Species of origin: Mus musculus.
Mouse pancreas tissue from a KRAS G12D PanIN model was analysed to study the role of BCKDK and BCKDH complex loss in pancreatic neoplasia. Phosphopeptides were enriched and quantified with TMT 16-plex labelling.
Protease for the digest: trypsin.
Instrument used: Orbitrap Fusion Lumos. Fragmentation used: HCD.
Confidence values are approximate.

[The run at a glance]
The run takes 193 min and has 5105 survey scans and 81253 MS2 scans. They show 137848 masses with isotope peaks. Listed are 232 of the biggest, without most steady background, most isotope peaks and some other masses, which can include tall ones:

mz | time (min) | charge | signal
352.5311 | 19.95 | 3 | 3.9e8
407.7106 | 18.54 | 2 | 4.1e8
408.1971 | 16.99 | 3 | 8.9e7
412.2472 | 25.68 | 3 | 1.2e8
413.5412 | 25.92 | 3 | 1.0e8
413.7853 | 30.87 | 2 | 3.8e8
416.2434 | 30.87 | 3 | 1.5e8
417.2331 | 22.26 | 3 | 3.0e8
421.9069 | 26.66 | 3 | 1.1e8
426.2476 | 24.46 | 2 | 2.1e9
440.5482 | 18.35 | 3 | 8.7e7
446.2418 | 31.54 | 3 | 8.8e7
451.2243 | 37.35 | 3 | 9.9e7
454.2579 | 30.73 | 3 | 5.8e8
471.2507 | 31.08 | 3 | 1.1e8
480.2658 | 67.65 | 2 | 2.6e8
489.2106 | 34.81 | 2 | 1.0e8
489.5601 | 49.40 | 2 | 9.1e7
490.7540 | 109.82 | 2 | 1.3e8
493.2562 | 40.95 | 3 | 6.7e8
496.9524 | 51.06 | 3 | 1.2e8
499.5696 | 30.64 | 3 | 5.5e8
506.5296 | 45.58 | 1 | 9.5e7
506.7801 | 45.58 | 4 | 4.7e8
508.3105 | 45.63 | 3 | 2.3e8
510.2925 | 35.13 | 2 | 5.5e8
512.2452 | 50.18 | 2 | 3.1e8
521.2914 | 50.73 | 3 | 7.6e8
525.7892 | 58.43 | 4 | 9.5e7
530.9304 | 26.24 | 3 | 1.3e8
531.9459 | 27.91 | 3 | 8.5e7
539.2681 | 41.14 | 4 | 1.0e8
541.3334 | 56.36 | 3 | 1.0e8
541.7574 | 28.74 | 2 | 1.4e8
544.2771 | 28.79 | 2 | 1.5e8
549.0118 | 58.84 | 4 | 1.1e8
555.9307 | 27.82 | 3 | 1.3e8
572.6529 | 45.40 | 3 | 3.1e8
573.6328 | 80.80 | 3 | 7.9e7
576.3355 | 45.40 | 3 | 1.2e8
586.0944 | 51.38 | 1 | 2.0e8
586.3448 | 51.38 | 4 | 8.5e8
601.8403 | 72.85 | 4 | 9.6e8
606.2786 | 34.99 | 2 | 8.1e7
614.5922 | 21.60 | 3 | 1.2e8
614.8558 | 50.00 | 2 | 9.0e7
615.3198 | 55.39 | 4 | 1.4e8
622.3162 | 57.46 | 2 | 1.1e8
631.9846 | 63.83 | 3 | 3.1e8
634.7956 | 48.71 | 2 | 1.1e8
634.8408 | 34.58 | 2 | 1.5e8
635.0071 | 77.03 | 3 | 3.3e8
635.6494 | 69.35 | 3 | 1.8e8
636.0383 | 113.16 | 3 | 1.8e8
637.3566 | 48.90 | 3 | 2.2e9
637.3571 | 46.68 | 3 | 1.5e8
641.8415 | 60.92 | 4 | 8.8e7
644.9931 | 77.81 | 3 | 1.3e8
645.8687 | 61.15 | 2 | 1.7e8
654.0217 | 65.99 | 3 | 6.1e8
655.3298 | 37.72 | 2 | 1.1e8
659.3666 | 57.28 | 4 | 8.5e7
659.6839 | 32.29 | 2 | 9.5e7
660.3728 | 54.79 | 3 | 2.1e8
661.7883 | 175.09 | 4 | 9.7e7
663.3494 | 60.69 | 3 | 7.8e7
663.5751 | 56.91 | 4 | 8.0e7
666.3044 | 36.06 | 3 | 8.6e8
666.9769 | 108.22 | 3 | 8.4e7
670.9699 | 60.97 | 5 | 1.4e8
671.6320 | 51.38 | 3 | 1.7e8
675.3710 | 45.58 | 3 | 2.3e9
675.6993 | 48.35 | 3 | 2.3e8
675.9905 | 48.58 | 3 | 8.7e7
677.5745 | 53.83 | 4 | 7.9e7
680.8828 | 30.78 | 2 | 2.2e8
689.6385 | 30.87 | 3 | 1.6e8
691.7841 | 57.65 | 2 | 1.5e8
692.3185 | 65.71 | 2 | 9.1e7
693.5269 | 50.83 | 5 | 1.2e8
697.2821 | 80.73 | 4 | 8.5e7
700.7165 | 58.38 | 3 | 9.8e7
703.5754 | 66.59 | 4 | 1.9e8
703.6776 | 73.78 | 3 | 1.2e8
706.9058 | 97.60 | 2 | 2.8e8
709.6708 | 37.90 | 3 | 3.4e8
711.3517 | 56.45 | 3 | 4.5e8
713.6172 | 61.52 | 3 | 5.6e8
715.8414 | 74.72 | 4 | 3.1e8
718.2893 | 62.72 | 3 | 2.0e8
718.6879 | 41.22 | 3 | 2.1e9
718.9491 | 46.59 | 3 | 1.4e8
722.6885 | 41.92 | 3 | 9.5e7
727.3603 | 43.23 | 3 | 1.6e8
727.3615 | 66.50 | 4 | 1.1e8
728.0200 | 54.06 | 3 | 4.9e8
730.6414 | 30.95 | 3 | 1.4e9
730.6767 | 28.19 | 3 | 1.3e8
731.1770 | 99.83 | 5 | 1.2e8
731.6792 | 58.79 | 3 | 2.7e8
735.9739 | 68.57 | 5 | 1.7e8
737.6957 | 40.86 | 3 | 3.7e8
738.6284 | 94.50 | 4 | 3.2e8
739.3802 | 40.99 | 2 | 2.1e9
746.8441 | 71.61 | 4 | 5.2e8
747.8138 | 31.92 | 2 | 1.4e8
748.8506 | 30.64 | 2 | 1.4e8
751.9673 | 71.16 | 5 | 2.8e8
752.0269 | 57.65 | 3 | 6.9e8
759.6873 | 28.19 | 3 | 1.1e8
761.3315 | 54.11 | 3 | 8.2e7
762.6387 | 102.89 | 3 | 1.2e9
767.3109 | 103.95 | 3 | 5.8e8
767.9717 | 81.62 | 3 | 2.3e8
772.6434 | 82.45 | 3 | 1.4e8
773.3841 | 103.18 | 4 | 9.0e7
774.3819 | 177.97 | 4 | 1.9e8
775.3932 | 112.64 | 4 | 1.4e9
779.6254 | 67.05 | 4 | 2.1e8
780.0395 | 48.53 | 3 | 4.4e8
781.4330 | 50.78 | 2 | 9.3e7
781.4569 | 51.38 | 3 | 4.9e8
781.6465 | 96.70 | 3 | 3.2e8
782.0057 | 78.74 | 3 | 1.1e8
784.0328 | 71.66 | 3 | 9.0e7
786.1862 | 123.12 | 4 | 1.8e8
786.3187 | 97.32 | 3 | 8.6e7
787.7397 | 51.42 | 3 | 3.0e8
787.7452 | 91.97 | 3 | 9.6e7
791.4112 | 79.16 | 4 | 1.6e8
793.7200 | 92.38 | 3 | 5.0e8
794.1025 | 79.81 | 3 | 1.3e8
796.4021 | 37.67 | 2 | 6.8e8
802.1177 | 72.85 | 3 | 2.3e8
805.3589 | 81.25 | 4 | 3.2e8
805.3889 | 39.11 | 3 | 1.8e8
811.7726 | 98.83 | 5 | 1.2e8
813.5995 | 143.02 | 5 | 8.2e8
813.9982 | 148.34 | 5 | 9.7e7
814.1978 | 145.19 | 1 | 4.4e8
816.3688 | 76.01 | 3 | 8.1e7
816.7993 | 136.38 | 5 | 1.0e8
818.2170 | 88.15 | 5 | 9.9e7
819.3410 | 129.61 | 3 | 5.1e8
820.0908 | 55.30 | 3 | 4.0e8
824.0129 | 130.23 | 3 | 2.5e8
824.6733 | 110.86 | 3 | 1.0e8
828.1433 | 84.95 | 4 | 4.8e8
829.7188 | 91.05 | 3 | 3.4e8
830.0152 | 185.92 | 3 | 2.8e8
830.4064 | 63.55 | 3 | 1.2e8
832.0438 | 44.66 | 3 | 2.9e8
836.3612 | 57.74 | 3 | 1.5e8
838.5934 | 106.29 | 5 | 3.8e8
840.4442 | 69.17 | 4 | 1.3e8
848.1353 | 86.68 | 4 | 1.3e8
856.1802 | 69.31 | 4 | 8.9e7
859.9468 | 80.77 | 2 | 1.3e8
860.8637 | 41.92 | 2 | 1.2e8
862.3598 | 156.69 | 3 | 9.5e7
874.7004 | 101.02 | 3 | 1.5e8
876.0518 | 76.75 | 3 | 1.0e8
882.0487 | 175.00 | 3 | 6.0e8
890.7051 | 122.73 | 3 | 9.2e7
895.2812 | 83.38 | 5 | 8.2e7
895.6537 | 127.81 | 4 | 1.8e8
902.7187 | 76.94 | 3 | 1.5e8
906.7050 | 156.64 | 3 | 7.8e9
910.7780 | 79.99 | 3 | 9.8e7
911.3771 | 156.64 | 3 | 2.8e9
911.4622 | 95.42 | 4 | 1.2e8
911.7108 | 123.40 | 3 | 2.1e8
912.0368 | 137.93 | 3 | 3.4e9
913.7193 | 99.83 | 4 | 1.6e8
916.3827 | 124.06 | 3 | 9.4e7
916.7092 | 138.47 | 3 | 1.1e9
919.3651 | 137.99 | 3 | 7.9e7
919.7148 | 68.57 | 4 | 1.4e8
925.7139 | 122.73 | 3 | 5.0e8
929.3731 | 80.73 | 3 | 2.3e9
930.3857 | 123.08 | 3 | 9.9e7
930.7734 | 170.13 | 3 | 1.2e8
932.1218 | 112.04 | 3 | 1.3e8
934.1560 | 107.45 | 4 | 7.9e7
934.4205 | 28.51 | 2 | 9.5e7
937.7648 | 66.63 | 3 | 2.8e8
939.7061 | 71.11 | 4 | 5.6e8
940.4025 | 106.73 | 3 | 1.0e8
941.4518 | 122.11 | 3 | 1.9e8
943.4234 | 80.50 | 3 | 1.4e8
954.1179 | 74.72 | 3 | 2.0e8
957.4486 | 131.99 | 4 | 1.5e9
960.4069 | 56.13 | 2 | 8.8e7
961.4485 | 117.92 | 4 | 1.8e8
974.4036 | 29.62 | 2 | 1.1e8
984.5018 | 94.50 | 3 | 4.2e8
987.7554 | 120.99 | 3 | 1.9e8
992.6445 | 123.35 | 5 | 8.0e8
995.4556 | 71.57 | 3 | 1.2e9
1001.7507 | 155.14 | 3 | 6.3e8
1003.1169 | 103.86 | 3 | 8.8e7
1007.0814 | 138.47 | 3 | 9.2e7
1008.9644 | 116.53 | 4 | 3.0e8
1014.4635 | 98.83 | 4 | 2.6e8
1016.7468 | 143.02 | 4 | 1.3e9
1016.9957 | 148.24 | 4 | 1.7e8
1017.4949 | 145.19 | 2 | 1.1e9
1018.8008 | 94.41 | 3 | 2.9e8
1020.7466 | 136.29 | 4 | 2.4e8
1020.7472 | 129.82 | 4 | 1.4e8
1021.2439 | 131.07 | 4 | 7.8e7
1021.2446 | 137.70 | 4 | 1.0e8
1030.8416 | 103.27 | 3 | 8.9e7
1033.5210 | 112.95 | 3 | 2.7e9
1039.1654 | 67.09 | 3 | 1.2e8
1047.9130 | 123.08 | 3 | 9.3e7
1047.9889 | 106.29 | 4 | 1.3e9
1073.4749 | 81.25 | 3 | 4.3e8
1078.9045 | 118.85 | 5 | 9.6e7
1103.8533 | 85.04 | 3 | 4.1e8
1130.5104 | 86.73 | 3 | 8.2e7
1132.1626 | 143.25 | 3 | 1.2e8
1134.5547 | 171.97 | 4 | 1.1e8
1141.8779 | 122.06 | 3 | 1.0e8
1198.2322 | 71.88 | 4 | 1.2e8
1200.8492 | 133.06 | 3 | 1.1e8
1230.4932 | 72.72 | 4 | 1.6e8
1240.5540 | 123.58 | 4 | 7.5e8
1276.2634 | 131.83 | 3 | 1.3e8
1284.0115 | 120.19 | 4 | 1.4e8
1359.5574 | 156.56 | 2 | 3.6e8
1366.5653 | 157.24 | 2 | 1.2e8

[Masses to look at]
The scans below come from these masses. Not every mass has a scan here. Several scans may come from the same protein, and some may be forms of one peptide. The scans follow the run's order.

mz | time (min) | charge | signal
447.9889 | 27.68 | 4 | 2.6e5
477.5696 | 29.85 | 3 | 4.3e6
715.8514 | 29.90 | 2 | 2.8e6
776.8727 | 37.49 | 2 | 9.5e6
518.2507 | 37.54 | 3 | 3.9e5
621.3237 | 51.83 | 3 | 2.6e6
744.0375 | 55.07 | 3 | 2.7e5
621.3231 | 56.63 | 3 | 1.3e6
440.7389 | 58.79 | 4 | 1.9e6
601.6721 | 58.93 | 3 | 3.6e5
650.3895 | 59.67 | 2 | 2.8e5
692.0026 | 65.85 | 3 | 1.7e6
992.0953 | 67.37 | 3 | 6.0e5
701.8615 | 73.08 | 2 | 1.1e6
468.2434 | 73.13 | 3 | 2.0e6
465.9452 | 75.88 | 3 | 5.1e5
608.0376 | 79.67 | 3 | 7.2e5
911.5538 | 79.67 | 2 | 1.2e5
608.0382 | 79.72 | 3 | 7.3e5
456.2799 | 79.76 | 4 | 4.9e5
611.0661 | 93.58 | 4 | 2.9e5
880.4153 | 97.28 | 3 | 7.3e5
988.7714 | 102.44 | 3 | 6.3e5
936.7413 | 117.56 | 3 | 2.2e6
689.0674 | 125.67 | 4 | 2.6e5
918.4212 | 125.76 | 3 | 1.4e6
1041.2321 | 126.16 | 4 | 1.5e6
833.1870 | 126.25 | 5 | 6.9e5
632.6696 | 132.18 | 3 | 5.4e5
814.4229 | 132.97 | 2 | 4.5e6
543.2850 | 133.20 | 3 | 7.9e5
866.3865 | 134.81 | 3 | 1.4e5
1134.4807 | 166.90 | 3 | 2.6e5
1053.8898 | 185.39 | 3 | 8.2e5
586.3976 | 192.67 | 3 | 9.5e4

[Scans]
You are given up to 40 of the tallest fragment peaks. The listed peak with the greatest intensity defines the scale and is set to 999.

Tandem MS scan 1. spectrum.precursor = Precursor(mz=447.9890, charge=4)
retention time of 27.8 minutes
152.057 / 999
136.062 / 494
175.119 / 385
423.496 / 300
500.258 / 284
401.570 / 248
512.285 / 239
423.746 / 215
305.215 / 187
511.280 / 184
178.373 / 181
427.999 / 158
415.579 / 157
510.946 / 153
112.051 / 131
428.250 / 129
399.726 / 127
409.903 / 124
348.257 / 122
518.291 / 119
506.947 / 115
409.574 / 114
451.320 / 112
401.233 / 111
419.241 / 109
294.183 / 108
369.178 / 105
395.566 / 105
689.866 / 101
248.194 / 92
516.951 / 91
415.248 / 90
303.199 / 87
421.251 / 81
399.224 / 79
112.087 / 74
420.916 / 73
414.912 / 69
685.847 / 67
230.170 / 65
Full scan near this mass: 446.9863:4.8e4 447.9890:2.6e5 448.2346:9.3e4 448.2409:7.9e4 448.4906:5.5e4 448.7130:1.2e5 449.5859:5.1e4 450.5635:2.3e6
Candidate sequences: {"[TMTpro]-RGS[Phospho]GK[TMTpro]DSHTR": "very likely"}
Fragment matches: 175.119 [y1], 423.496 [precursor-98(4+)], 500.258 [y4], 423.746 [precursor-98(4+)+i], 305.215 [cleaved tag], 294.183 [b3-98(2+)], 112.087 [immonium R-17]

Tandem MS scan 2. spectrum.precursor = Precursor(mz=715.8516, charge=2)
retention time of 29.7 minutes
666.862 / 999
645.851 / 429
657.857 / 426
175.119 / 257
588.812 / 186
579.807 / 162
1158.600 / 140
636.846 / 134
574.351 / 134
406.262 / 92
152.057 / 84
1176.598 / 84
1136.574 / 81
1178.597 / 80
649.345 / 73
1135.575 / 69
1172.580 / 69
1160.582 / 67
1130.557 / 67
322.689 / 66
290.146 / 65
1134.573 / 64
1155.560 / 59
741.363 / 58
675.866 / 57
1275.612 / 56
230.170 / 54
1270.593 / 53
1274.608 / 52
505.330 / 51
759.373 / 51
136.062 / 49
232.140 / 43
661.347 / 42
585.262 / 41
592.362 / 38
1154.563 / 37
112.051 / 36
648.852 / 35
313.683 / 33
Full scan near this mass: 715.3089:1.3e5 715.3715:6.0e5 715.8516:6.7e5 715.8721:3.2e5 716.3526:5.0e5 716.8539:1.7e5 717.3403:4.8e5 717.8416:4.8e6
Candidate sequences: {"[TMTpro]-TVS[Phospho]PSREDR": "toss-up", "[TMTpro]-TVSPS[Phospho]REDR": "long shot"}
The fragments leave the site open.
Fragment matches, assuming the first: 666.862 [precursor-98(2+)], 175.119 [y1], 579.807 [b8-98(2+)], 1158.600 [b8-98], 574.351 [b3-98], 406.262 [b1], 290.146 [y2], 741.363 [y6-18], 505.330 [b2], 759.373 [y6], 585.262 [int(PSRED)]

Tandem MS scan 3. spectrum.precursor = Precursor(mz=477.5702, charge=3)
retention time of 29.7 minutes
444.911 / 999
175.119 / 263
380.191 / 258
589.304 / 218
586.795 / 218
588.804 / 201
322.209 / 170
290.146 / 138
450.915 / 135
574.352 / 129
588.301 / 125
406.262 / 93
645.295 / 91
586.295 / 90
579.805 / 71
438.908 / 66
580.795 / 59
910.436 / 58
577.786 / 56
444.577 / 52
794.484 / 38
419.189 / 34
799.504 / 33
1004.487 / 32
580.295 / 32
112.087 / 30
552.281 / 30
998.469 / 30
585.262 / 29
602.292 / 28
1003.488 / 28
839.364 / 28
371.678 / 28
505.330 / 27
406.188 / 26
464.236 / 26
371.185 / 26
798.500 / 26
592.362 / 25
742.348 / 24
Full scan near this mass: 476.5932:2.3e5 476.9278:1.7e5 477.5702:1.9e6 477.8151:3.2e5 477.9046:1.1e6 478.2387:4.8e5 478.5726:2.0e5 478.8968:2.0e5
Candidate sequences: {"[TMTpro]-TVS[Phospho]PSREDR": "near certain"}
Fragment matches: 444.911 [precursor-98(3+)], 175.119 [y1], 380.191 [y6(2+)], 290.146 [y2], 574.352 [b3-98], 406.262 [b1], 645.295 [y5-17], 579.805 [b8-98(2+)], 419.189 [y3], 112.087 [immonium R-17], 585.262 [int(PSRED)], 371.678 [y6-17(2+)], 505.330 [b2], 464.236 [y8-98(2+)], 371.185 [y6-18(2+)], 742.348 [y6-17]

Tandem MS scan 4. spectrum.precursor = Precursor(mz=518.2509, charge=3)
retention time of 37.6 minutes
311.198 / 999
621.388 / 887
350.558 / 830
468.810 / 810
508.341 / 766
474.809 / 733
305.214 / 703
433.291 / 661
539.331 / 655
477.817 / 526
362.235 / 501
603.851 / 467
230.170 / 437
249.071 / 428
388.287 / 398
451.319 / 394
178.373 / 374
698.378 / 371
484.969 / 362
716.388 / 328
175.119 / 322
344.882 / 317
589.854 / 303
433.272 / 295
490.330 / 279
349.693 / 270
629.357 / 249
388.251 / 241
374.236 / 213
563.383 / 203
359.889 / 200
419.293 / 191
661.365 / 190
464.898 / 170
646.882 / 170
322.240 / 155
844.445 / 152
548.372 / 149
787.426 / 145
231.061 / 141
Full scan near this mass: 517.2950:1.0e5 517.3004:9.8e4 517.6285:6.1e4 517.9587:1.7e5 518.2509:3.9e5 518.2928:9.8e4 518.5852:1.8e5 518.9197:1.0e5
Candidate sequences: {"[TMTpro]-QK[TMTpro]T[Phospho]EEDD": "near certain"}
Fragment matches: 474.809 [b3-98(2+)], 305.214 [cleaved tag], 433.291 [b2(2+)], 539.331 [b4-98(2+)], 603.851 [b5-98(2+)], 249.071 [y2], 433.272 [b1], 661.365 [b6-98(2+)], 231.061 [y2-18]

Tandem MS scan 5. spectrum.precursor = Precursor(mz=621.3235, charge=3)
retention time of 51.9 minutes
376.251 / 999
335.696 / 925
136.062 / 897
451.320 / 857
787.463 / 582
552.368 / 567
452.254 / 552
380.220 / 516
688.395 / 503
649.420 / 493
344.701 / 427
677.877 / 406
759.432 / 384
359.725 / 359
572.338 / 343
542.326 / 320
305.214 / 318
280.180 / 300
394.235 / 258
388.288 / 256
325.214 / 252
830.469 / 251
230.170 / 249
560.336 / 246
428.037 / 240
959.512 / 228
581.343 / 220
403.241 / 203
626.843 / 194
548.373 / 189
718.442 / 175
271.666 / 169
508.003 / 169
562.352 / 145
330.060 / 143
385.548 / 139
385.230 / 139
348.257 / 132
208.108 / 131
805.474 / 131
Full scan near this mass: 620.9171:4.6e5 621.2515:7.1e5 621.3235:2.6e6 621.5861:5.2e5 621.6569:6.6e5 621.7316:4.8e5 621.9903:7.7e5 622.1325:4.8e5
Candidate sequences: {"[TMTpro]-APSQAAESS[Phospho]PTK[TMTpro]": "near certain"}
Fragment matches: 376.251 [b1], 451.320 [y1], 552.368 [y2], 688.395 [b4], 649.420 [y3], 759.432 [b5], 359.725 [y4-98(2+)], 542.326 [b3-18], 305.214 [cleaved tag], 325.214 [y3(2+)], 830.469 [b6], 560.336 [b3], 959.512 [b7], 403.241 [y5-98(2+)], 718.442 [y4-98], 348.257 [a1], 805.474 [y5-98]

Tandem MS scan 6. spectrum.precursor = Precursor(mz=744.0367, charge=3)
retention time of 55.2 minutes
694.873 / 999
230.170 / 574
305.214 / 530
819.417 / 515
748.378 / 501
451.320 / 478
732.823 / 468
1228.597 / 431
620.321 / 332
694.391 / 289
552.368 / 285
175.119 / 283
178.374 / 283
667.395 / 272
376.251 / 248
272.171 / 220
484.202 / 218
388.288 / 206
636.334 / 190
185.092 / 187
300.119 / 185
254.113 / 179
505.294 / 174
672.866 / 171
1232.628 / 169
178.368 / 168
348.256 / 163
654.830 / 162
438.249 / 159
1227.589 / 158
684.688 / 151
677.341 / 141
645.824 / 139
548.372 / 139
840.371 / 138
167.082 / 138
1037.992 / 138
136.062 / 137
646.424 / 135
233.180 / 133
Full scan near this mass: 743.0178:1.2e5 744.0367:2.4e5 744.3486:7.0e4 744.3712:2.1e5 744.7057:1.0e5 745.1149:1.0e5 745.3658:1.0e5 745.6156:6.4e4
Candidate sequences: {"[TMTpro]-RVAEDDEDDDVDTK[TMTpro]": "very likely"}
Fragment matches: 305.214 [cleaved tag], 451.320 [y1], 732.823 [b10(2+)], 552.368 [y2], 667.395 [y3], 438.249 [b5(2+)]

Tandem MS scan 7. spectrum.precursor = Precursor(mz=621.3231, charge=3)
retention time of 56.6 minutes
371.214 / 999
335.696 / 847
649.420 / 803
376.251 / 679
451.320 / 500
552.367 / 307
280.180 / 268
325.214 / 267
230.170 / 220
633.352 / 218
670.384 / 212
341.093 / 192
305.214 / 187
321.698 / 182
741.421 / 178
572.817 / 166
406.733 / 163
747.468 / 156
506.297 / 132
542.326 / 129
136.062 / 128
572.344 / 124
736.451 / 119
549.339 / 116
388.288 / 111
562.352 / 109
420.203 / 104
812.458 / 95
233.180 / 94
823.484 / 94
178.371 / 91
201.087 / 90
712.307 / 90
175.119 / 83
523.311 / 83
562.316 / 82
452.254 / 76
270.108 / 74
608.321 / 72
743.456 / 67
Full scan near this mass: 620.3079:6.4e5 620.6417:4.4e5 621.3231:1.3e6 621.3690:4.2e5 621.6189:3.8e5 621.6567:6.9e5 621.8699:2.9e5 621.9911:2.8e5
The same precursor as scan 5, but 5 min later. A modification may sit on another residue here, which would move the fragments between the two sites. Shared peaks include that scan's b1, y1, y2, y3 and y3(2+).
Candidate sequences: {"[TMTpro]-APS[Phospho]QAAESSPTK[TMTpro]": "near certain"}
Fragment matches: 649.420 [y3], 376.251 [b1], 451.320 [y1], 552.367 [y2], 325.214 [y3(2+)], 670.384 [b4-98], 305.214 [cleaved tag], 741.421 [b5-98], 542.326 [b3-98], 736.451 [y4], 812.458 [b6-98], 823.484 [y5]

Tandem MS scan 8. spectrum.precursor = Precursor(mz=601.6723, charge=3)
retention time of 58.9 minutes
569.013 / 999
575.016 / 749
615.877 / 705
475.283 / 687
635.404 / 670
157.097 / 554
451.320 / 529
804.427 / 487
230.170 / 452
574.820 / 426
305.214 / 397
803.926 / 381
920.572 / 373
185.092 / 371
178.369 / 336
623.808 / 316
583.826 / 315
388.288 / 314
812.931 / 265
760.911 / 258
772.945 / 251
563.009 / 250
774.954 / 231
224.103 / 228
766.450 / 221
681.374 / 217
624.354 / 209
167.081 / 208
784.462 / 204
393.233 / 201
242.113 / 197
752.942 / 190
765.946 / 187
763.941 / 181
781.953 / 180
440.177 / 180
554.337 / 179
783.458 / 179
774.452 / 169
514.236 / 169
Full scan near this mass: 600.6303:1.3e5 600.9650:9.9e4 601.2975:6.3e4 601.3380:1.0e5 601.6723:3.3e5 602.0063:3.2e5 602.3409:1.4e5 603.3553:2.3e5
Candidate sequences: {"[TMTpro]-TS[Phospho]PGRPLGTTK[TMTpro]": "very likely", "[TMTpro]-T[Phospho]SPGRPLGTTK[TMTpro]": "long shot"}
The fragments leave the site open.
Fragment matches, assuming the first: 569.013 [precursor-98(3+)], 615.877 [y9(2+)], 475.283 [b2-98], 635.404 [y3-18], 451.320 [y1], 305.214 [cleaved tag], 920.572 [y6], 393.233 [b5-98(2+)]

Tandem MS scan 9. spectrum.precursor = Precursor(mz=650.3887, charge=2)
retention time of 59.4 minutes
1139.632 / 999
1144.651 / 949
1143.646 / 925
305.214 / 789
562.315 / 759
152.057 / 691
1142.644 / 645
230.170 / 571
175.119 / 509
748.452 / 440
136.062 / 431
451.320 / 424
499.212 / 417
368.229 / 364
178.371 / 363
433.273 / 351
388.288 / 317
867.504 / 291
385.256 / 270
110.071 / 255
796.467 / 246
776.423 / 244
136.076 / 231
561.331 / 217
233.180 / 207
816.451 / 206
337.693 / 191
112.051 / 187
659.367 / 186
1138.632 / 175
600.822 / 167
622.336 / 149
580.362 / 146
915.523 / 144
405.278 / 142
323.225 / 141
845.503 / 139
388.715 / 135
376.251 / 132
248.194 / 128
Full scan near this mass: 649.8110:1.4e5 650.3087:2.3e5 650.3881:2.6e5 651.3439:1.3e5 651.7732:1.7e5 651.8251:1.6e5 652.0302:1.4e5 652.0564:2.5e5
Candidate sequences: {"[TMTpro]-QAGPASVPLR": "near certain"}
Fragment matches: 305.214 [cleaved tag], 175.119 [y1], 368.229 [y3-17], 433.273 [b1], 867.504 [y9], 385.256 [y3], 796.467 [y8], 561.331 [b3], 816.451 [b6], 915.523 [b7], 405.278 [a1]

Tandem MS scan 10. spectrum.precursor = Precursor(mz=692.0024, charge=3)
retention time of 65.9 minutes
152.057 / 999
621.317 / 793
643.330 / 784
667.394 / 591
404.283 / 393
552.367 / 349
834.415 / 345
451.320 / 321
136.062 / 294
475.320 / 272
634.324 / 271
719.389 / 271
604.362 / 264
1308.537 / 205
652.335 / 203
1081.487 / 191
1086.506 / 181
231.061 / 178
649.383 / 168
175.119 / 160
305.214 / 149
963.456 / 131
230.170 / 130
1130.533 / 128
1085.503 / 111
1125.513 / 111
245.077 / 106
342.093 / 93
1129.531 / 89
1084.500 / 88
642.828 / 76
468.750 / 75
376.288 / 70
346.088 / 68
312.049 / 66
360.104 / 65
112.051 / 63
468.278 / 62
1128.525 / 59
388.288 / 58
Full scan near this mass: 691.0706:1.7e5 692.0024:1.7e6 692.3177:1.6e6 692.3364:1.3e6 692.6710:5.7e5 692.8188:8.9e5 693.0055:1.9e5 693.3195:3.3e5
Compared with scan 6, the neutral mass is about 156.10 Da lighter. Shared peaks include that scan's y1, y2 and y3.
Candidate sequences: {"[TMTpro]-VAEDDEDDDVDTK[TMTpro]": "near certain"}
Fragment matches: 667.394 [y3], 404.283 [b1], 552.367 [y2], 834.415 [b5], 451.320 [y1], 475.320 [b2], 719.389 [b4], 604.362 [b3], 1308.537 [b9], 649.383 [y3-18], 305.214 [cleaved tag], 963.456 [b6], 342.093 [int(EDD-18)], 376.288 [a1], 346.088 [int(DDD)], 360.104 [int(EDD)]

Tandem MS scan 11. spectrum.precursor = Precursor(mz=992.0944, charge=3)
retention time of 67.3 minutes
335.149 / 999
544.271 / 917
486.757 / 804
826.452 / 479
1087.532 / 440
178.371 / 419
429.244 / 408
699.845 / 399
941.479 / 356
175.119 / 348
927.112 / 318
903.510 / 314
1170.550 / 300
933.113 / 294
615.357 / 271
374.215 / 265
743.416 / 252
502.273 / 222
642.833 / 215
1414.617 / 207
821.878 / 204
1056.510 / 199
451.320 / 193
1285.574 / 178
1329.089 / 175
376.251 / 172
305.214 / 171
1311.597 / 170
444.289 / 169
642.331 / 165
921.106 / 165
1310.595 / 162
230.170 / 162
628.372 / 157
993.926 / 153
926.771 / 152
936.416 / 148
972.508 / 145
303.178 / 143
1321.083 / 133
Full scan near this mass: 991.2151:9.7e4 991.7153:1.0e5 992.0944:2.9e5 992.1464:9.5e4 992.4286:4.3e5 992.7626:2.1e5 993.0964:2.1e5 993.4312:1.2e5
Candidate sequences: {"[TMTpro]-RPSPDDDLT[Phospho]DEDNDDM[Oxidation]QLQAQR": "near certain"}
Fragment matches: 544.271 [b7(2+)], 486.757 [b6(2+)], 826.452 [y7-64], 1087.532 [b7], 429.244 [b5(2+)], 699.845 [b10-98(2+)], 941.479 [y8-64], 175.119 [y1], 1170.550 [y10-64], 615.357 [y5], 374.215 [y3], 743.416 [y6], 502.273 [y4], 642.833 [b9-98(2+)+i], 1414.617 [y12-64], 821.878 [b12-98(2+)], 1056.510 [y9-64], 1285.574 [y11-64], 305.214 [cleaved tag], 642.331 [b9-98(2+)], 628.372 [b3-17], 993.926 [b15-98(2+)], 936.416 [b14-98(2+)], 972.508 [b6], 303.178 [y2]

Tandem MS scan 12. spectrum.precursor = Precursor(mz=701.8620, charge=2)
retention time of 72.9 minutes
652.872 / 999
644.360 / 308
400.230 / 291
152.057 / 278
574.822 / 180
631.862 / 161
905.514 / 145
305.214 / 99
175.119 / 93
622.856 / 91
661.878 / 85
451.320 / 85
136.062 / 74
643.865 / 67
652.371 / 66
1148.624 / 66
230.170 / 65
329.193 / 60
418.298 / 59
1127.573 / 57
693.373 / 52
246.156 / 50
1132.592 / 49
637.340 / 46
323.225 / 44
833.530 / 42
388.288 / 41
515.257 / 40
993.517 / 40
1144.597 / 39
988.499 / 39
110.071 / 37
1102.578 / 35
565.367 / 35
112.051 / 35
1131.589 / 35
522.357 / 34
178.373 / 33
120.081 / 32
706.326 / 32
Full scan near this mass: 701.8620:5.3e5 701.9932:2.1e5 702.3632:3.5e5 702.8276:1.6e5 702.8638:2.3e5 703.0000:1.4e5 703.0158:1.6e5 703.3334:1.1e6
Candidate sequences: {"[TMTpro]-LFS[Phospho]RDAPGR": "near certain"}
Fragment matches: 652.872 [precursor-98(2+)], 400.230 [y4], 905.514 [b5-98], 305.214 [cleaved tag], 175.119 [y1], 329.193 [y3], 418.298 [b1], 515.257 [y5], 565.367 [b2], 120.081 [immonium F]

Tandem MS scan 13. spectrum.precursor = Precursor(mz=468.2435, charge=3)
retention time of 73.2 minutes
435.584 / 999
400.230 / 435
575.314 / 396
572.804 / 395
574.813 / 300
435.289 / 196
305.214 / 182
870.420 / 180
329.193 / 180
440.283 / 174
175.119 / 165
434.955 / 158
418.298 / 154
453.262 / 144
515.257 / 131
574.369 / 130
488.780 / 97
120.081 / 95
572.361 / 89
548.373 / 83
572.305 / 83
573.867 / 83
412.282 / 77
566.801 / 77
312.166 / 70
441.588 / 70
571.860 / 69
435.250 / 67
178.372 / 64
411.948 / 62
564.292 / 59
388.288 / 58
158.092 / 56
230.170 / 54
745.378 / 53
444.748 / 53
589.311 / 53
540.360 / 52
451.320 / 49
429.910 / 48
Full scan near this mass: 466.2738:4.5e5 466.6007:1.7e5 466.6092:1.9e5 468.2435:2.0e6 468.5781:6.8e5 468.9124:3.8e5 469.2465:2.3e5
Same neutral mass as scan 12, at another charge and at about the same time. Recurring here: scan 12's b1, y1, y3, y4 and y5.
Candidate sequences: {"[TMTpro]-LFS[Phospho]RDAPGR": "near certain"}
Fragment matches: 435.584 [precursor-98(3+)], 400.230 [y4], 305.214 [cleaved tag], 329.193 [y3], 175.119 [y1], 418.298 [b1], 453.262 [b5-98(2+)], 515.257 [y5], 488.780 [b6-98(2+)], 120.081 [immonium F], 312.166 [y3-17], 158.092 [y1-17]

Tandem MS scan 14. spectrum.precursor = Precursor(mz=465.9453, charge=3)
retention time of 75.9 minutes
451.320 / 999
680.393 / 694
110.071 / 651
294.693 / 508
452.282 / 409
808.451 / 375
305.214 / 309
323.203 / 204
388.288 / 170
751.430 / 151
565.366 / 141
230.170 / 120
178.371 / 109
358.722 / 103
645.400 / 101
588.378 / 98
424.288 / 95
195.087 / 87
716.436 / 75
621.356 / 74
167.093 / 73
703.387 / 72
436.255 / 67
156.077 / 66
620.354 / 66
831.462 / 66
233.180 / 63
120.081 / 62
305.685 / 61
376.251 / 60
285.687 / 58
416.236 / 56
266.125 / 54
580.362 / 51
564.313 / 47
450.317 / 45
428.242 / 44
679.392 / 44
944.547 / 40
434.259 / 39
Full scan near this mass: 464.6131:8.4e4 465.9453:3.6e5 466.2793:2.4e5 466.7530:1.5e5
Candidate sequences: {"[TMTpro]-FLDAGHK[TMTpro]": "near certain"}
Fragment matches: 451.320 [y1], 680.393 [b3], 110.071 [immonium H], 294.693 [y2(2+)], 452.282 [b1], 808.451 [b5], 305.214 [cleaved tag], 323.203 [y3(2+)], 751.430 [b4], 565.366 [b2], 358.722 [y4(2+)], 645.400 [y3], 588.378 [y2], 424.288 [a1], 195.087 [int(GH)], 716.436 [y4], 167.093 [int(GH-28)], 831.462 [y5], 120.081 [immonium F], 416.236 [y5(2+)], 266.125 [int(AGH)], 944.547 [y6]

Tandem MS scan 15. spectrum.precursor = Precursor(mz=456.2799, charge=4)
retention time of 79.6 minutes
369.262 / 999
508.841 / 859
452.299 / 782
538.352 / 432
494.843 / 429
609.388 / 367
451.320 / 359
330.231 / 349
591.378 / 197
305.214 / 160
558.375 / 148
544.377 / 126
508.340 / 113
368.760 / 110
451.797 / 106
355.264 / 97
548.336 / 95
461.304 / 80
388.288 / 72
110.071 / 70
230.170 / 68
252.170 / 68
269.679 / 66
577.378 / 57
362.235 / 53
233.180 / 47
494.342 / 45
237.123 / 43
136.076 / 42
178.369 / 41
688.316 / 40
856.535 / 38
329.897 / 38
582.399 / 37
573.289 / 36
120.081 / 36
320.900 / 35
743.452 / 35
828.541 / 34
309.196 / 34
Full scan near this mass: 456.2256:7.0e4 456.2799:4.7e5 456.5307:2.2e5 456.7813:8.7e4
Candidate sequences: {"[TMTpro]-K[TMTpro]PS[Phospho]LVASK[TMTpro]": "near certain"}
Fragment matches: 369.262 [b1(2+)], 508.841 [b4-98(2+)], 452.299 [b3-98(2+)], 538.352 [y2], 609.388 [y3], 451.320 [y1], 591.378 [y3-18], 305.214 [cleaved tag], 558.375 [b5-98(2+)], 269.679 [y2(2+)]

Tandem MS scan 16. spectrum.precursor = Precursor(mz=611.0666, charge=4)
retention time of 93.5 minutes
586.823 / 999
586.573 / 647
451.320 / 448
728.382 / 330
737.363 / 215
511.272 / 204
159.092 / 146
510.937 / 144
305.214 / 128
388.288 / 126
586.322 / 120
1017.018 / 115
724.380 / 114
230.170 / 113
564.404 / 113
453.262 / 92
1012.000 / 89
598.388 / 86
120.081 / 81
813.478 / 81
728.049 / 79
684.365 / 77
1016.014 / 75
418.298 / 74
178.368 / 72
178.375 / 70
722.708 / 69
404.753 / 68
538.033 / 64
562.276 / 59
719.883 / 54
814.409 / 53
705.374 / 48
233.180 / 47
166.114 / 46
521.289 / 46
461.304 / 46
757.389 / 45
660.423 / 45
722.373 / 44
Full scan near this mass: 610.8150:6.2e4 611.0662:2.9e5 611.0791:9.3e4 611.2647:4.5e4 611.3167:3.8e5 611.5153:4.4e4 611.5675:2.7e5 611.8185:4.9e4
Candidate sequences: {"[TMTpro]-LFS[Phospho]RDAPGREDNTFK[TMTpro]": "near certain"}
Fragment matches: 586.823 [precursor-98(4+)+i], 586.573 [precursor-98(4+)], 451.320 [y1], 305.214 [cleaved tag], 453.262 [b5-98(2+)], 598.388 [y2], 120.081 [immonium F], 813.478 [y4], 684.365 [y9(2+)], 418.298 [b1], 719.883 [y10(2+)]

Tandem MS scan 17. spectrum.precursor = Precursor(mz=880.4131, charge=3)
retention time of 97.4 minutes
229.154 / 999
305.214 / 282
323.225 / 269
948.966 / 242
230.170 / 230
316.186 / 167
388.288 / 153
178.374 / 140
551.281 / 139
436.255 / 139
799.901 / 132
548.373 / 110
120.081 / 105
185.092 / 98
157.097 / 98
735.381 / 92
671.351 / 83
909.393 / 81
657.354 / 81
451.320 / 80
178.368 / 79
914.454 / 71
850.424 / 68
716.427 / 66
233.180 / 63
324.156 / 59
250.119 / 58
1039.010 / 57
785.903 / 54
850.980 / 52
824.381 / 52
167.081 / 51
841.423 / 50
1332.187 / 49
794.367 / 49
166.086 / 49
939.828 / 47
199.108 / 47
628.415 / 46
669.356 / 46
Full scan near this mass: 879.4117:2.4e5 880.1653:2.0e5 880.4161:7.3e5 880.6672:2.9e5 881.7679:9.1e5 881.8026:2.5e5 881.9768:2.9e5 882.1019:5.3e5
Candidate sequences: {"[TMTpro]-MDNEDK[TMTpro]QETQS[Phospho]PTMSPL": "very likely"}
Fragment matches: 229.154 [y2], 305.214 [cleaved tag], 948.966 [b11-98(2+)], 316.186 [y3], 551.281 [b2], 436.255 [b1], 799.901 [b8(2+)], 185.092 [int(SP)], 157.097 [int(SP-28)], 735.381 [b7(2+)], 671.351 [b6(2+)], 909.393 [b5], 914.454 [b10(2+)], 850.424 [b9(2+)], 167.081 [int(SP-18)], 841.423 [b9-18(2+)], 794.367 [b4], 199.108 [int(PT)]

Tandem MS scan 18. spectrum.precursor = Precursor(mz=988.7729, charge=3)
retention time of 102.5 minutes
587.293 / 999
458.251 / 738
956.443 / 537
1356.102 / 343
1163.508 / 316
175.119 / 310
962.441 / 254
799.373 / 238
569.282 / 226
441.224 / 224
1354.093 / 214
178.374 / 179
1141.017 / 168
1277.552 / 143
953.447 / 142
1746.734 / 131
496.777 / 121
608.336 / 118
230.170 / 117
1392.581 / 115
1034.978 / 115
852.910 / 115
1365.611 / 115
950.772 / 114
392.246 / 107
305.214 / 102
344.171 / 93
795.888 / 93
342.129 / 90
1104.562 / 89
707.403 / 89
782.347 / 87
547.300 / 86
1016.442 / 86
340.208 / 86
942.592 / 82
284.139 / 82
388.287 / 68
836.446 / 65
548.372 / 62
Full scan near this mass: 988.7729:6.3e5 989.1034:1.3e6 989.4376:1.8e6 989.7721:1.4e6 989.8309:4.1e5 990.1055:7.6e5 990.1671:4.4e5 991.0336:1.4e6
Candidate sequences: {"[TMTpro]-SFS[Phospho]VEREPQENNSNYPDEPWR": "very likely", "[TMTpro]-S[Phospho]FSVEREPQENNSNYPDEPWR": "long shot"}
The fragments leave the site open.
Fragment matches, assuming the first: 587.293 [y4], 458.251 [y3], 1163.508 [y9], 175.119 [y1], 962.441 [y7], 799.373 [y6], 569.282 [y4-18], 441.224 [y3-17], 1277.552 [y10], 496.777 [b6-98(2+)], 608.336 [b3-98], 392.246 [b1], 305.214 [cleaved tag], 344.171 [y2-17], 342.129 [int(PDE)], 707.403 [b4-98], 782.347 [y6-17], 284.139 [int(PW)], 836.446 [b5-98]

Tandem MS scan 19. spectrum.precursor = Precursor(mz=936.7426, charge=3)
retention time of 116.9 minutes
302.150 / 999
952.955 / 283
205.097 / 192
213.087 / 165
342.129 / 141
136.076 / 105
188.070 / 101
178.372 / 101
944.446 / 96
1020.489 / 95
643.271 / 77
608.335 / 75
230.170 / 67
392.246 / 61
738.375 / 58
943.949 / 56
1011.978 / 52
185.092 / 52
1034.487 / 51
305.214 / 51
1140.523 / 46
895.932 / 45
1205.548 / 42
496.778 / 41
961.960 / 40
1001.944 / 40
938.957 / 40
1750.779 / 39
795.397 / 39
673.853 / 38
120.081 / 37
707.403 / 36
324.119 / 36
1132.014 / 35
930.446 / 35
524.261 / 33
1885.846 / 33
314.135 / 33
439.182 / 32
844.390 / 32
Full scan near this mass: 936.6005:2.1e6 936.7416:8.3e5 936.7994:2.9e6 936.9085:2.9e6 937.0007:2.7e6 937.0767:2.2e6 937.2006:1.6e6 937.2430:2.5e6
Candidate sequences: {"[TMTpro]-SFS[Phospho]VEREPQENNSNYPDEPW": "near certain"}
Fragment matches: 302.150 [y2], 952.955 [b14-98(2+)], 205.097 [y1], 213.087 [int(PD)], 342.129 [int(PDE)], 136.076 [immonium Y], 643.271 [y5], 608.335 [b3-98], 392.246 [b1], 738.375 [b10-98(2+)], 185.092 [int(PD-28)], 1034.487 [b15-98(2+)], 305.214 [cleaved tag], 1140.523 [b17-98(2+)], 895.932 [b13-98(2+)], 496.778 [b6-98(2+)], 1001.944 [b14(2+)], 795.397 [b11-98(2+)], 673.853 [b9-98(2+)], 120.081 [immonium F], 707.403 [b4-98], 324.119 [int(PDE-18)], 439.182 [int(PDEP)], 844.390 [b11(2+)]

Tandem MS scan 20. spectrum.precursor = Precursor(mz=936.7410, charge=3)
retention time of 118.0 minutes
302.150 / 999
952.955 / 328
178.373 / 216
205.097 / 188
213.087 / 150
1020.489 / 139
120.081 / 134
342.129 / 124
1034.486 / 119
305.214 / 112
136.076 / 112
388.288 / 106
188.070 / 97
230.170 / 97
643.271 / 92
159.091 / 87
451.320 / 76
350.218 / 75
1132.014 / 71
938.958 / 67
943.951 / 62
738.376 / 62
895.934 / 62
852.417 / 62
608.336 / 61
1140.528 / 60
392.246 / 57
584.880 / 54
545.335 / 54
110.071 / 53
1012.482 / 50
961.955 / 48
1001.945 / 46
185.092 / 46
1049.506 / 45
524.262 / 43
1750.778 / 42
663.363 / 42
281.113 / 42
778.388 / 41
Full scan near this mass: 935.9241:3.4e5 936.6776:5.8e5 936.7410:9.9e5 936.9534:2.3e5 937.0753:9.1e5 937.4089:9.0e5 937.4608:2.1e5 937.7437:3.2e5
The same precursor as scan 19. Shared peaks include that scan's b1, b14(2+), y1, y2 and y5.
Candidate sequences: {"[TMTpro]-SFS[Phospho]VEREPQENNSNYPDEPW": "very likely"}
Fragment matches: 302.150 [y2], 952.955 [b14-98(2+)], 205.097 [y1], 213.087 [int(PD)], 120.081 [immonium F], 342.129 [int(PDE)], 1034.486 [b15-98(2+)], 305.214 [cleaved tag], 136.076 [immonium Y], 643.271 [y5], 159.091 [immonium W], 738.376 [b10-98(2+)], 895.934 [b13-98(2+)], 852.417 [b12-98(2+)], 608.336 [b3-98], 1140.528 [b17-98(2+)], 392.246 [b1], 1001.945 [b14(2+)], 185.092 [int(PD-28)]

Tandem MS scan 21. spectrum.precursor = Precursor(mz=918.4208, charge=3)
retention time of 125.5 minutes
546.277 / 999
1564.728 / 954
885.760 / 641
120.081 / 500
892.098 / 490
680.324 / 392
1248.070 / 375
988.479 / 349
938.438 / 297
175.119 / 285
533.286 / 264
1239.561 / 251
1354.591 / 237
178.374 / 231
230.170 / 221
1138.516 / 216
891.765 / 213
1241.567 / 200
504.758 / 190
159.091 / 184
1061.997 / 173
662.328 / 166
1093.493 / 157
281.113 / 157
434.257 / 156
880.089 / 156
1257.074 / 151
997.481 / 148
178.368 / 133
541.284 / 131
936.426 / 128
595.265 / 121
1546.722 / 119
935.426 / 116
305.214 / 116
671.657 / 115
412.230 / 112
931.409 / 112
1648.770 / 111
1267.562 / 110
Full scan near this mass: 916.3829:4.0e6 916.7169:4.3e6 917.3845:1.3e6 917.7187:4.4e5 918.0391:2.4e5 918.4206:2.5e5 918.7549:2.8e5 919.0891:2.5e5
Candidate sequences: {"[TMTpro]-EMDTART[Phospho]PLSEAEFEEIMNR": "near certain"}
Fragment matches: 546.277 [b7-98(2+)], 1564.728 [y13], 885.760 [precursor-98(3+)], 120.081 [immonium F], 680.324 [b3], 988.479 [y17-98(2+)], 938.438 [y7], 175.119 [y1], 533.286 [y4], 1354.591 [y11], 1138.516 [y9], 504.758 [b6(2+)], 1061.997 [b16-98(2+)], 662.328 [y5], 434.257 [b1], 997.481 [b15-98(2+)], 595.265 [b7(2+)], 1546.722 [y13-18], 305.214 [cleaved tag], 1267.562 [y10]

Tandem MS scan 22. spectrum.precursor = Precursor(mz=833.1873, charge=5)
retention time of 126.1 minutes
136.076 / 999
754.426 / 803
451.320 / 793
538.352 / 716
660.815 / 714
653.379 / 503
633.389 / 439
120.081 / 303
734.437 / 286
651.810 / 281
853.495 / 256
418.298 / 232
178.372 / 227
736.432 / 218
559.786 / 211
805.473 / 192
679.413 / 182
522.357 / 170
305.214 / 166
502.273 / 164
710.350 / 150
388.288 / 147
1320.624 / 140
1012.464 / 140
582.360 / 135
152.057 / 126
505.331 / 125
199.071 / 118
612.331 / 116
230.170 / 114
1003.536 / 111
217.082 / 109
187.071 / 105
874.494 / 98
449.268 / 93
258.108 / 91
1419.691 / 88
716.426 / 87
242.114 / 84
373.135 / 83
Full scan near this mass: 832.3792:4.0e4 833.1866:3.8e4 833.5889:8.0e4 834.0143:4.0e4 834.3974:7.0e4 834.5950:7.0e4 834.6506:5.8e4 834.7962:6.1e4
Candidate sequences: {"[TMTpro]-LSQTAS[Phospho]EDSDVFGEADAIQNNGTSAEDTAVTDSK[TMTpro]": "very likely"}
Fragment matches: 754.426 [y4], 451.320 [y1], 538.352 [y2], 653.379 [y3], 633.389 [b3], 120.081 [immonium F], 734.437 [b4], 853.495 [y5], 418.298 [b1], 805.473 [b5], 305.214 [cleaved tag], 1320.624 [b10-98], 505.331 [b2], 199.071 [int(DT-18)], 1003.536 [b7-98], 217.082 [int(DT)], 187.071 [int(GE)], 874.494 [b6-98], 258.108 [int(GEA)], 1419.691 [b11-98], 716.426 [b4-18], 373.135 [int(GEAD)]

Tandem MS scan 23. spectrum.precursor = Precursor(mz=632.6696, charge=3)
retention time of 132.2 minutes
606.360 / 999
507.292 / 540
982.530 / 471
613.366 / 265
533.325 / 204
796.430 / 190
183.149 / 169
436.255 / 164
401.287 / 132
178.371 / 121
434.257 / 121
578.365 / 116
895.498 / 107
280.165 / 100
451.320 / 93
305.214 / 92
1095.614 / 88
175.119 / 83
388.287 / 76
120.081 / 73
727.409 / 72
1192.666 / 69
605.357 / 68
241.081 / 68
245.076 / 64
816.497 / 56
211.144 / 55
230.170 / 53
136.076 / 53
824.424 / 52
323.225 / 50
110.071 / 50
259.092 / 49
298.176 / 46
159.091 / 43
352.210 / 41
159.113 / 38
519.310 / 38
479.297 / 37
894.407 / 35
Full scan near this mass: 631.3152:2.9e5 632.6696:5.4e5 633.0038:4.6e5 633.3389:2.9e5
Candidate sequences: {"[TMTpro]-MAVPISVS[Phospho]NPDLLR": "near certain"}
Fragment matches: 606.360 [b3], 507.292 [b2], 982.530 [y9-98], 613.366 [y5], 796.430 [y7-98], 183.149 [int(PI-28)], 436.255 [b1], 401.287 [y3], 578.365 [a3], 895.498 [y8-98], 280.165 [int(PIS-18)], 305.214 [cleaved tag], 1095.614 [y10-98], 175.119 [y1], 727.409 [y6], 1192.666 [y11-98], 816.497 [b5], 211.144 [int(PI)], 298.176 [int(PIS)], 479.297 [a2], 894.407 [y7]

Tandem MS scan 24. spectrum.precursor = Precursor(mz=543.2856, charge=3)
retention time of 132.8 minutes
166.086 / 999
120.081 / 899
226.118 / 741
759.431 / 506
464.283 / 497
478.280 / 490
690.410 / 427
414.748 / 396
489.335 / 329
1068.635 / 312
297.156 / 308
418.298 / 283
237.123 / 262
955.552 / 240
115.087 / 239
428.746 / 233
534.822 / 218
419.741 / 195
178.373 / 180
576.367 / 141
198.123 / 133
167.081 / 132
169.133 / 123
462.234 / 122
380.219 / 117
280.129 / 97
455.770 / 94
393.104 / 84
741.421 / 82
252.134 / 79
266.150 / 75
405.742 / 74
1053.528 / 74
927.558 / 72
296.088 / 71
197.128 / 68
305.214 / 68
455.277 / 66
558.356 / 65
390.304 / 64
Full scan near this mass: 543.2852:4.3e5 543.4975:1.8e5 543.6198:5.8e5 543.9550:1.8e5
Candidate sequences: {"[TMTpro]-LASNS[Phospho]PVLPQAF": "near certain"}
Fragment matches: 166.086 [y1], 120.081 [immonium F], 226.118 [int(PQ)], 759.431 [b5-98], 690.410 [b4], 489.335 [b2], 1068.635 [b8-98], 297.156 [int(PQA)], 418.298 [b1], 237.123 [y2], 955.552 [b7-98], 576.367 [b3], 198.123 [int(PQ-28)], 169.133 [int(PV-28)], 462.234 [y4], 1053.528 [b7], 197.128 [int(PV)], 305.214 [cleaved tag], 558.356 [b3-18], 390.304 [a1]

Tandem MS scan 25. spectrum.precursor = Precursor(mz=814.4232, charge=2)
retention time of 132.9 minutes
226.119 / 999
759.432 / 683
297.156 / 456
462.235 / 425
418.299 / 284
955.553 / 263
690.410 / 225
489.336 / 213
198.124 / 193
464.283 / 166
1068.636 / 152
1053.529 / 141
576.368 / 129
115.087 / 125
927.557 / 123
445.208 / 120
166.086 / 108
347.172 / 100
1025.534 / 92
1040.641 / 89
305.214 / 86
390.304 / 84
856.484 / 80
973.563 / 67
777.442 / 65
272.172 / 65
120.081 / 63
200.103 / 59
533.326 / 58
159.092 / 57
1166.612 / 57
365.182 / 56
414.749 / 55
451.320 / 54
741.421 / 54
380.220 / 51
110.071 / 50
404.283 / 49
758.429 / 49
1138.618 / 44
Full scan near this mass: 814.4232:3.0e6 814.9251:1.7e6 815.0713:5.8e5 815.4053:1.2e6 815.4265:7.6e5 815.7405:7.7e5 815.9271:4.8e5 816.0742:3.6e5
Same neutral mass as scan 24, at another charge and at about the same time. Shared peaks include that scan's b1, b2, b3, b4, b7, y1 and y4.
Candidate sequences: {"[TMTpro]-LASNS[Phospho]PVLPQAF": "near certain"}
Fragment matches: 226.119 [int(PQ)], 759.432 [b5-98], 297.156 [int(PQA)], 462.235 [y4], 418.299 [b1], 955.553 [b7-98], 690.410 [b4], 489.336 [b2], 198.124 [int(PQ-28)], 1068.636 [b8-98], 1053.529 [b7], 576.368 [b3], 445.208 [y4-17], 166.086 [y1], 347.172 [y3-18], 1025.534 [a7], 305.214 [cleaved tag], 390.304 [a1], 856.484 [b6-98], 120.081 [immonium F], 200.103 [int(QA)], 1166.612 [b8], 365.182 [y3], 1138.618 [a8]

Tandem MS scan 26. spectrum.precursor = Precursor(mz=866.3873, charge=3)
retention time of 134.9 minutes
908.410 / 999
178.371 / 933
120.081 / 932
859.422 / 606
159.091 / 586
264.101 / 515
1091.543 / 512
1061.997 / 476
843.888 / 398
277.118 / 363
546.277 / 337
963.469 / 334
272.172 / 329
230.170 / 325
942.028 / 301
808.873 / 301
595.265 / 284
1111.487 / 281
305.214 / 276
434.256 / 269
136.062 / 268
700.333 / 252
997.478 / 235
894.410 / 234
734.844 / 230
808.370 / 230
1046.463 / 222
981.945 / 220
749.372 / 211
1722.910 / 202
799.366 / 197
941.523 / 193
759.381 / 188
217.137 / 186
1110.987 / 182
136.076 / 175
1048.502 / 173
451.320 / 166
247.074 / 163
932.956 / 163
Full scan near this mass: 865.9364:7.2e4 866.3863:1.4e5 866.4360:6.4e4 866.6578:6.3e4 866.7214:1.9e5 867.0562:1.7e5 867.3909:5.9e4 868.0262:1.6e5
Candidate sequences: {"[TMTpro]-EMDTART[Phospho]PLSEAEFEEIMN": "toss-up", "[TMTpro]-EMDT[Phospho]ARTPLSEAEFEEIMN": "toss-up"}
The fragments leave the site open.
Fragment matches, assuming the first: 908.410 [b13(2+)], 120.081 [immonium F], 859.422 [b13-98(2+)], 264.101 [y2], 1091.543 [b7-98], 1061.997 [b16-98(2+)], 843.888 [b12(2+)], 277.118 [int(EF)], 546.277 [b7-98(2+)], 808.873 [b11(2+)+i], 595.265 [b7(2+)], 1111.487 [b16(2+)+i], 305.214 [cleaved tag], 434.256 [b1], 700.333 [b9(2+)], 997.478 [b15-98(2+)], 734.844 [b10-18(2+)], 808.370 [b11(2+)], 1046.463 [b15(2+)], 981.945 [b14(2+)], 799.366 [b11-18(2+)], 759.381 [b11-98(2+)], 1110.987 [b16(2+)], 247.074 [y2-17], 932.956 [b14-98(2+)]

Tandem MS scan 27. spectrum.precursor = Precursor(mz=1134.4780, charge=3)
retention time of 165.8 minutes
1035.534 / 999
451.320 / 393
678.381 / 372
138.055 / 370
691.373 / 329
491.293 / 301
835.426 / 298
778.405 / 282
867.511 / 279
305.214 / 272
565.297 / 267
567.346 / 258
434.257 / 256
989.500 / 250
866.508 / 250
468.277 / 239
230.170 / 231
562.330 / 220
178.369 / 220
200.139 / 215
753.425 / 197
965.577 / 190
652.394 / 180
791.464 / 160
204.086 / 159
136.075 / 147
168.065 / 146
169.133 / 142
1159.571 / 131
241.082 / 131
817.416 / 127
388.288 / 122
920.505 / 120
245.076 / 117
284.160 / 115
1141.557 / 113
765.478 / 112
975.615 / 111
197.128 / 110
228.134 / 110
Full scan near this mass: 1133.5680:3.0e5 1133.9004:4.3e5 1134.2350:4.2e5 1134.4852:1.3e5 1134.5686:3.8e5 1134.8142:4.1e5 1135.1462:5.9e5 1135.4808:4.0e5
Candidate sequences: {"[Acetyl]-S[Phospho]SDM[Oxidation]AADESEAPVLSEDEVWEFC[Carbamidomethyl]LDK[TMTpro]": "long shot", "[Acetyl]-SS[Phospho]DM[Oxidation]AADESEAPVLSEDEVWEFC[Carbamidomethyl]LDK[TMTpro]": "long shot", "[Acetyl]-SSDM[Oxidation]AADES[Phospho]EAPVLSEDEVWEFC[Carbamidomethyl]LDK[TMTpro]": "long shot", "[Acetyl]-SSDM[Oxidation]AADESEAPVLS[Phospho]EDEVWEFC[Carbamidomethyl]LDK[TMTpro]": "long shot"}
The fragments leave the site open.
Fragment matches, assuming the first: 451.320 [y1], 305.214 [cleaved tag]

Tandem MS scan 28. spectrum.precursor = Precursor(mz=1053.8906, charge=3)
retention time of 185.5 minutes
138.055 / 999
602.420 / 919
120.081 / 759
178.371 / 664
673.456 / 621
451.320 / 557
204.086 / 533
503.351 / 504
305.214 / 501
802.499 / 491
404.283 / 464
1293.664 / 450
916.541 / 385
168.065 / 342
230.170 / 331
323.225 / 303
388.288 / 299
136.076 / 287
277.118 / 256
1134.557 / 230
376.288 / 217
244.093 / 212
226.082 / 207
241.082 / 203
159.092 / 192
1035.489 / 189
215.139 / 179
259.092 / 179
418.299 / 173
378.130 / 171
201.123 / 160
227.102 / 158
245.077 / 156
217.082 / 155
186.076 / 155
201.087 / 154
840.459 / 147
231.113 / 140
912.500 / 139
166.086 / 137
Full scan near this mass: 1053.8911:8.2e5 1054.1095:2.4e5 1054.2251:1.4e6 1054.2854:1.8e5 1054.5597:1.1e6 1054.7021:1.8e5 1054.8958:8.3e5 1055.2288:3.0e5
Candidate sequences: {"[TMTpro]-VVVAENFDDIVNEEDK[TMTpro]DVLIEF": "very likely"}
Fragment matches: 602.420 [b3], 120.081 [immonium F], 673.456 [b4], 503.351 [b2], 305.214 [cleaved tag], 802.499 [b5], 404.283 [b1], 1293.664 [b9], 916.541 [b6], 277.118 [y2-18], 376.288 [a1], 378.130 [int(FDD)], 166.086 [y1]

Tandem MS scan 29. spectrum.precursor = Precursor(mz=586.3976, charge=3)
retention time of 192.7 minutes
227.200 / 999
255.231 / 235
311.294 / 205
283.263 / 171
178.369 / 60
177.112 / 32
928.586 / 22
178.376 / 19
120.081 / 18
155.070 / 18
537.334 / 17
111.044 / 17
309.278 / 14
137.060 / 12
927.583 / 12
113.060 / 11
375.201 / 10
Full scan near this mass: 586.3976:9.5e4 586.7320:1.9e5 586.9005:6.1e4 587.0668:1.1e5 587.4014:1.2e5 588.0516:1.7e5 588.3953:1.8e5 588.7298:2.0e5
Candidate sequences: no peptide assigned

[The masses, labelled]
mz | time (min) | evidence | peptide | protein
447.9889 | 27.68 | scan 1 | [TMTpro]-RGS[Phospho]GK[TMTpro]DSHTR | Mbp
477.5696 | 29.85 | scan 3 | [TMTpro]-TVS[Phospho]PSREDR | Acacb
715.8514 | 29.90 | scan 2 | [TMTpro]-TVS[Phospho]PSREDR (site uncertain) | Acacb
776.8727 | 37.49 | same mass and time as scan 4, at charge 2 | [TMTpro]-QK[TMTpro]T[Phospho]EEDD | Ptma
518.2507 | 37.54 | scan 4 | [TMTpro]-QK[TMTpro]T[Phospho]EEDD | Ptma
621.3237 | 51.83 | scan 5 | [TMTpro]-APSQAAESS[Phospho]PTK[TMTpro] | Reps2
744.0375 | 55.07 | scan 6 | [TMTpro]-RVAEDDEDDDVDTK[TMTpro] | Ptma
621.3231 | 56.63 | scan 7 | [TMTpro]-APS[Phospho]QAAESSPTK[TMTpro] | Reps2
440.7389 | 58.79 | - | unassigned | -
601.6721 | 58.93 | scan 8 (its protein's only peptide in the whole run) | [TMTpro]-TS[Phospho]PGRPLGTTK[TMTpro] (site uncertain) | UPF0461 protein C5orf24 homolog (Q80X32) (rests on one peptide)
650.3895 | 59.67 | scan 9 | [TMTpro]-QAGPASVPLR | Pdia3
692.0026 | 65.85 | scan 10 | [TMTpro]-VAEDDEDDDVDTK[TMTpro] | Ptma
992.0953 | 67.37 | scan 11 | [TMTpro]-RPSPDDDLT[Phospho]DEDNDDM[Oxidation]QLQAQR | Nedd4
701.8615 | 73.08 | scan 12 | [TMTpro]-LFS[Phospho]RDAPGR | Mbp
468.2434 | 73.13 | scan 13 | [TMTpro]-LFS[Phospho]RDAPGR | Mbp
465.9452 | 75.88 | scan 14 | [TMTpro]-FLDAGHK[TMTpro] | Pdia3
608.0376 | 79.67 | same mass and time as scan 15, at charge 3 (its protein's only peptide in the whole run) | [TMTpro]-K[TMTpro]PS[Phospho]LVASK[TMTpro] | Arpp19 (rests on one peptide)
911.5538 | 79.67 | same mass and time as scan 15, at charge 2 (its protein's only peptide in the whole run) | [TMTpro]-K[TMTpro]PS[Phospho]LVASK[TMTpro] | Arpp19 (rests on one peptide)
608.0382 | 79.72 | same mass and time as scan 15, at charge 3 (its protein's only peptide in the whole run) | [TMTpro]-K[TMTpro]PS[Phospho]LVASK[TMTpro] | Arpp19 (rests on one peptide)
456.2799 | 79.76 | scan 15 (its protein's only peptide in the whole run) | [TMTpro]-K[TMTpro]PS[Phospho]LVASK[TMTpro] | Arpp19 (rests on one peptide)
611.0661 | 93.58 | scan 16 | [TMTpro]-LFS[Phospho]RDAPGREDNTFK[TMTpro] | Mbp
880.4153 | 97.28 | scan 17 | [TMTpro]-MDNEDK[TMTpro]QETQS[Phospho]PTMSPL | Reps2
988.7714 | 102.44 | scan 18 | [TMTpro]-SFS[Phospho]VEREPQENNSNYPDEPWR (site uncertain) | Reps2
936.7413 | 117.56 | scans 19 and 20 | [TMTpro]-SFS[Phospho]VEREPQENNSNYPDEPW | Reps2
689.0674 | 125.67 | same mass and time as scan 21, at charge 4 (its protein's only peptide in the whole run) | [TMTpro]-EMDTART[Phospho]PLSEAEFEEIMNR | Cpsf6 (rests on one peptide)
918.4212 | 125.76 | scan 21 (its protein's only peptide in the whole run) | [TMTpro]-EMDTART[Phospho]PLSEAEFEEIMNR | Cpsf6 (rests on one peptide)
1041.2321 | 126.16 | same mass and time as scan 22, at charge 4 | [TMTpro]-LSQTAS[Phospho]EDSDVFGEADAIQNNGTSAEDTAVTDSK[TMTpro] | Mbp
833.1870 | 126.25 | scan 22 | [TMTpro]-LSQTAS[Phospho]EDSDVFGEADAIQNNGTSAEDTAVTDSK[TMTpro] | Mbp
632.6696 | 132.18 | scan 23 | [TMTpro]-MAVPISVS[Phospho]NPDLLR | Acacb
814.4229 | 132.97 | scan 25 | [TMTpro]-LASNS[Phospho]PVLPQAF | Psmd9
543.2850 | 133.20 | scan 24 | [TMTpro]-LASNS[Phospho]PVLPQAF | Psmd9
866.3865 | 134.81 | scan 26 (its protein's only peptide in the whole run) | [TMTpro]-EMDTART[Phospho]PLSEAEFEEIMN (site uncertain) | Cpsf6 (rests on one peptide)
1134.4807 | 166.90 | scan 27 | [Acetyl]-S[Phospho]SDM[Oxidation]AADESEAPVLSEDEVWEFC[Carbamidomethyl]LDK[TMTpro] (only a guess) | Nedd4, if the peptide is right
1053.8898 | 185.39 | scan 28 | [TMTpro]-VVVAENFDDIVNEEDK[TMTpro]DVLIEF | Pdia3
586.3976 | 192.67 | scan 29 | unassigned | -

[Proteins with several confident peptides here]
- Scans 1, 12, 13, 16 and 22: 4 peptides of Myelin basic protein (Mbp, P04370). These scans cover residues 35-68, 94-108 and 186-195 of its 250 residues.
- Scans 2, 3 and 23: 2 peptides of Acetyl-CoA carboxylase 2 (Acacb, E9Q4Z2). These scans cover residues 134-142 and 1325-1338 of its 2448 residues.
- Scans 4, 6 and 10: 3 peptides of Prothymosin alpha (Ptma, P26350). These scans cover residues 90-103 and 105-111 of its 111 residues.
- Scans 5, 7, 17, 18, 19 and 20: 4 peptides of RalBP1-associated Eps domain-containing protein 2 (Reps2, Q80XA6). These scans cover residues 163-179, 243-263 and 529-540 of its 647 residues.
- Scans 9, 14 and 28: 3 peptides of Protein disulfide-isomerase A3 (Pdia3, P27773). These scans cover residues 131-140, 290-296 and 380-401 of its 505 residues.
- Scans 21 and 26: 2 peptides of Cleavage and polyadenylation specificity factor subunit 6 (Cpsf6, Q6NVF9). These scans cover residues 401-420 of its 551 residues.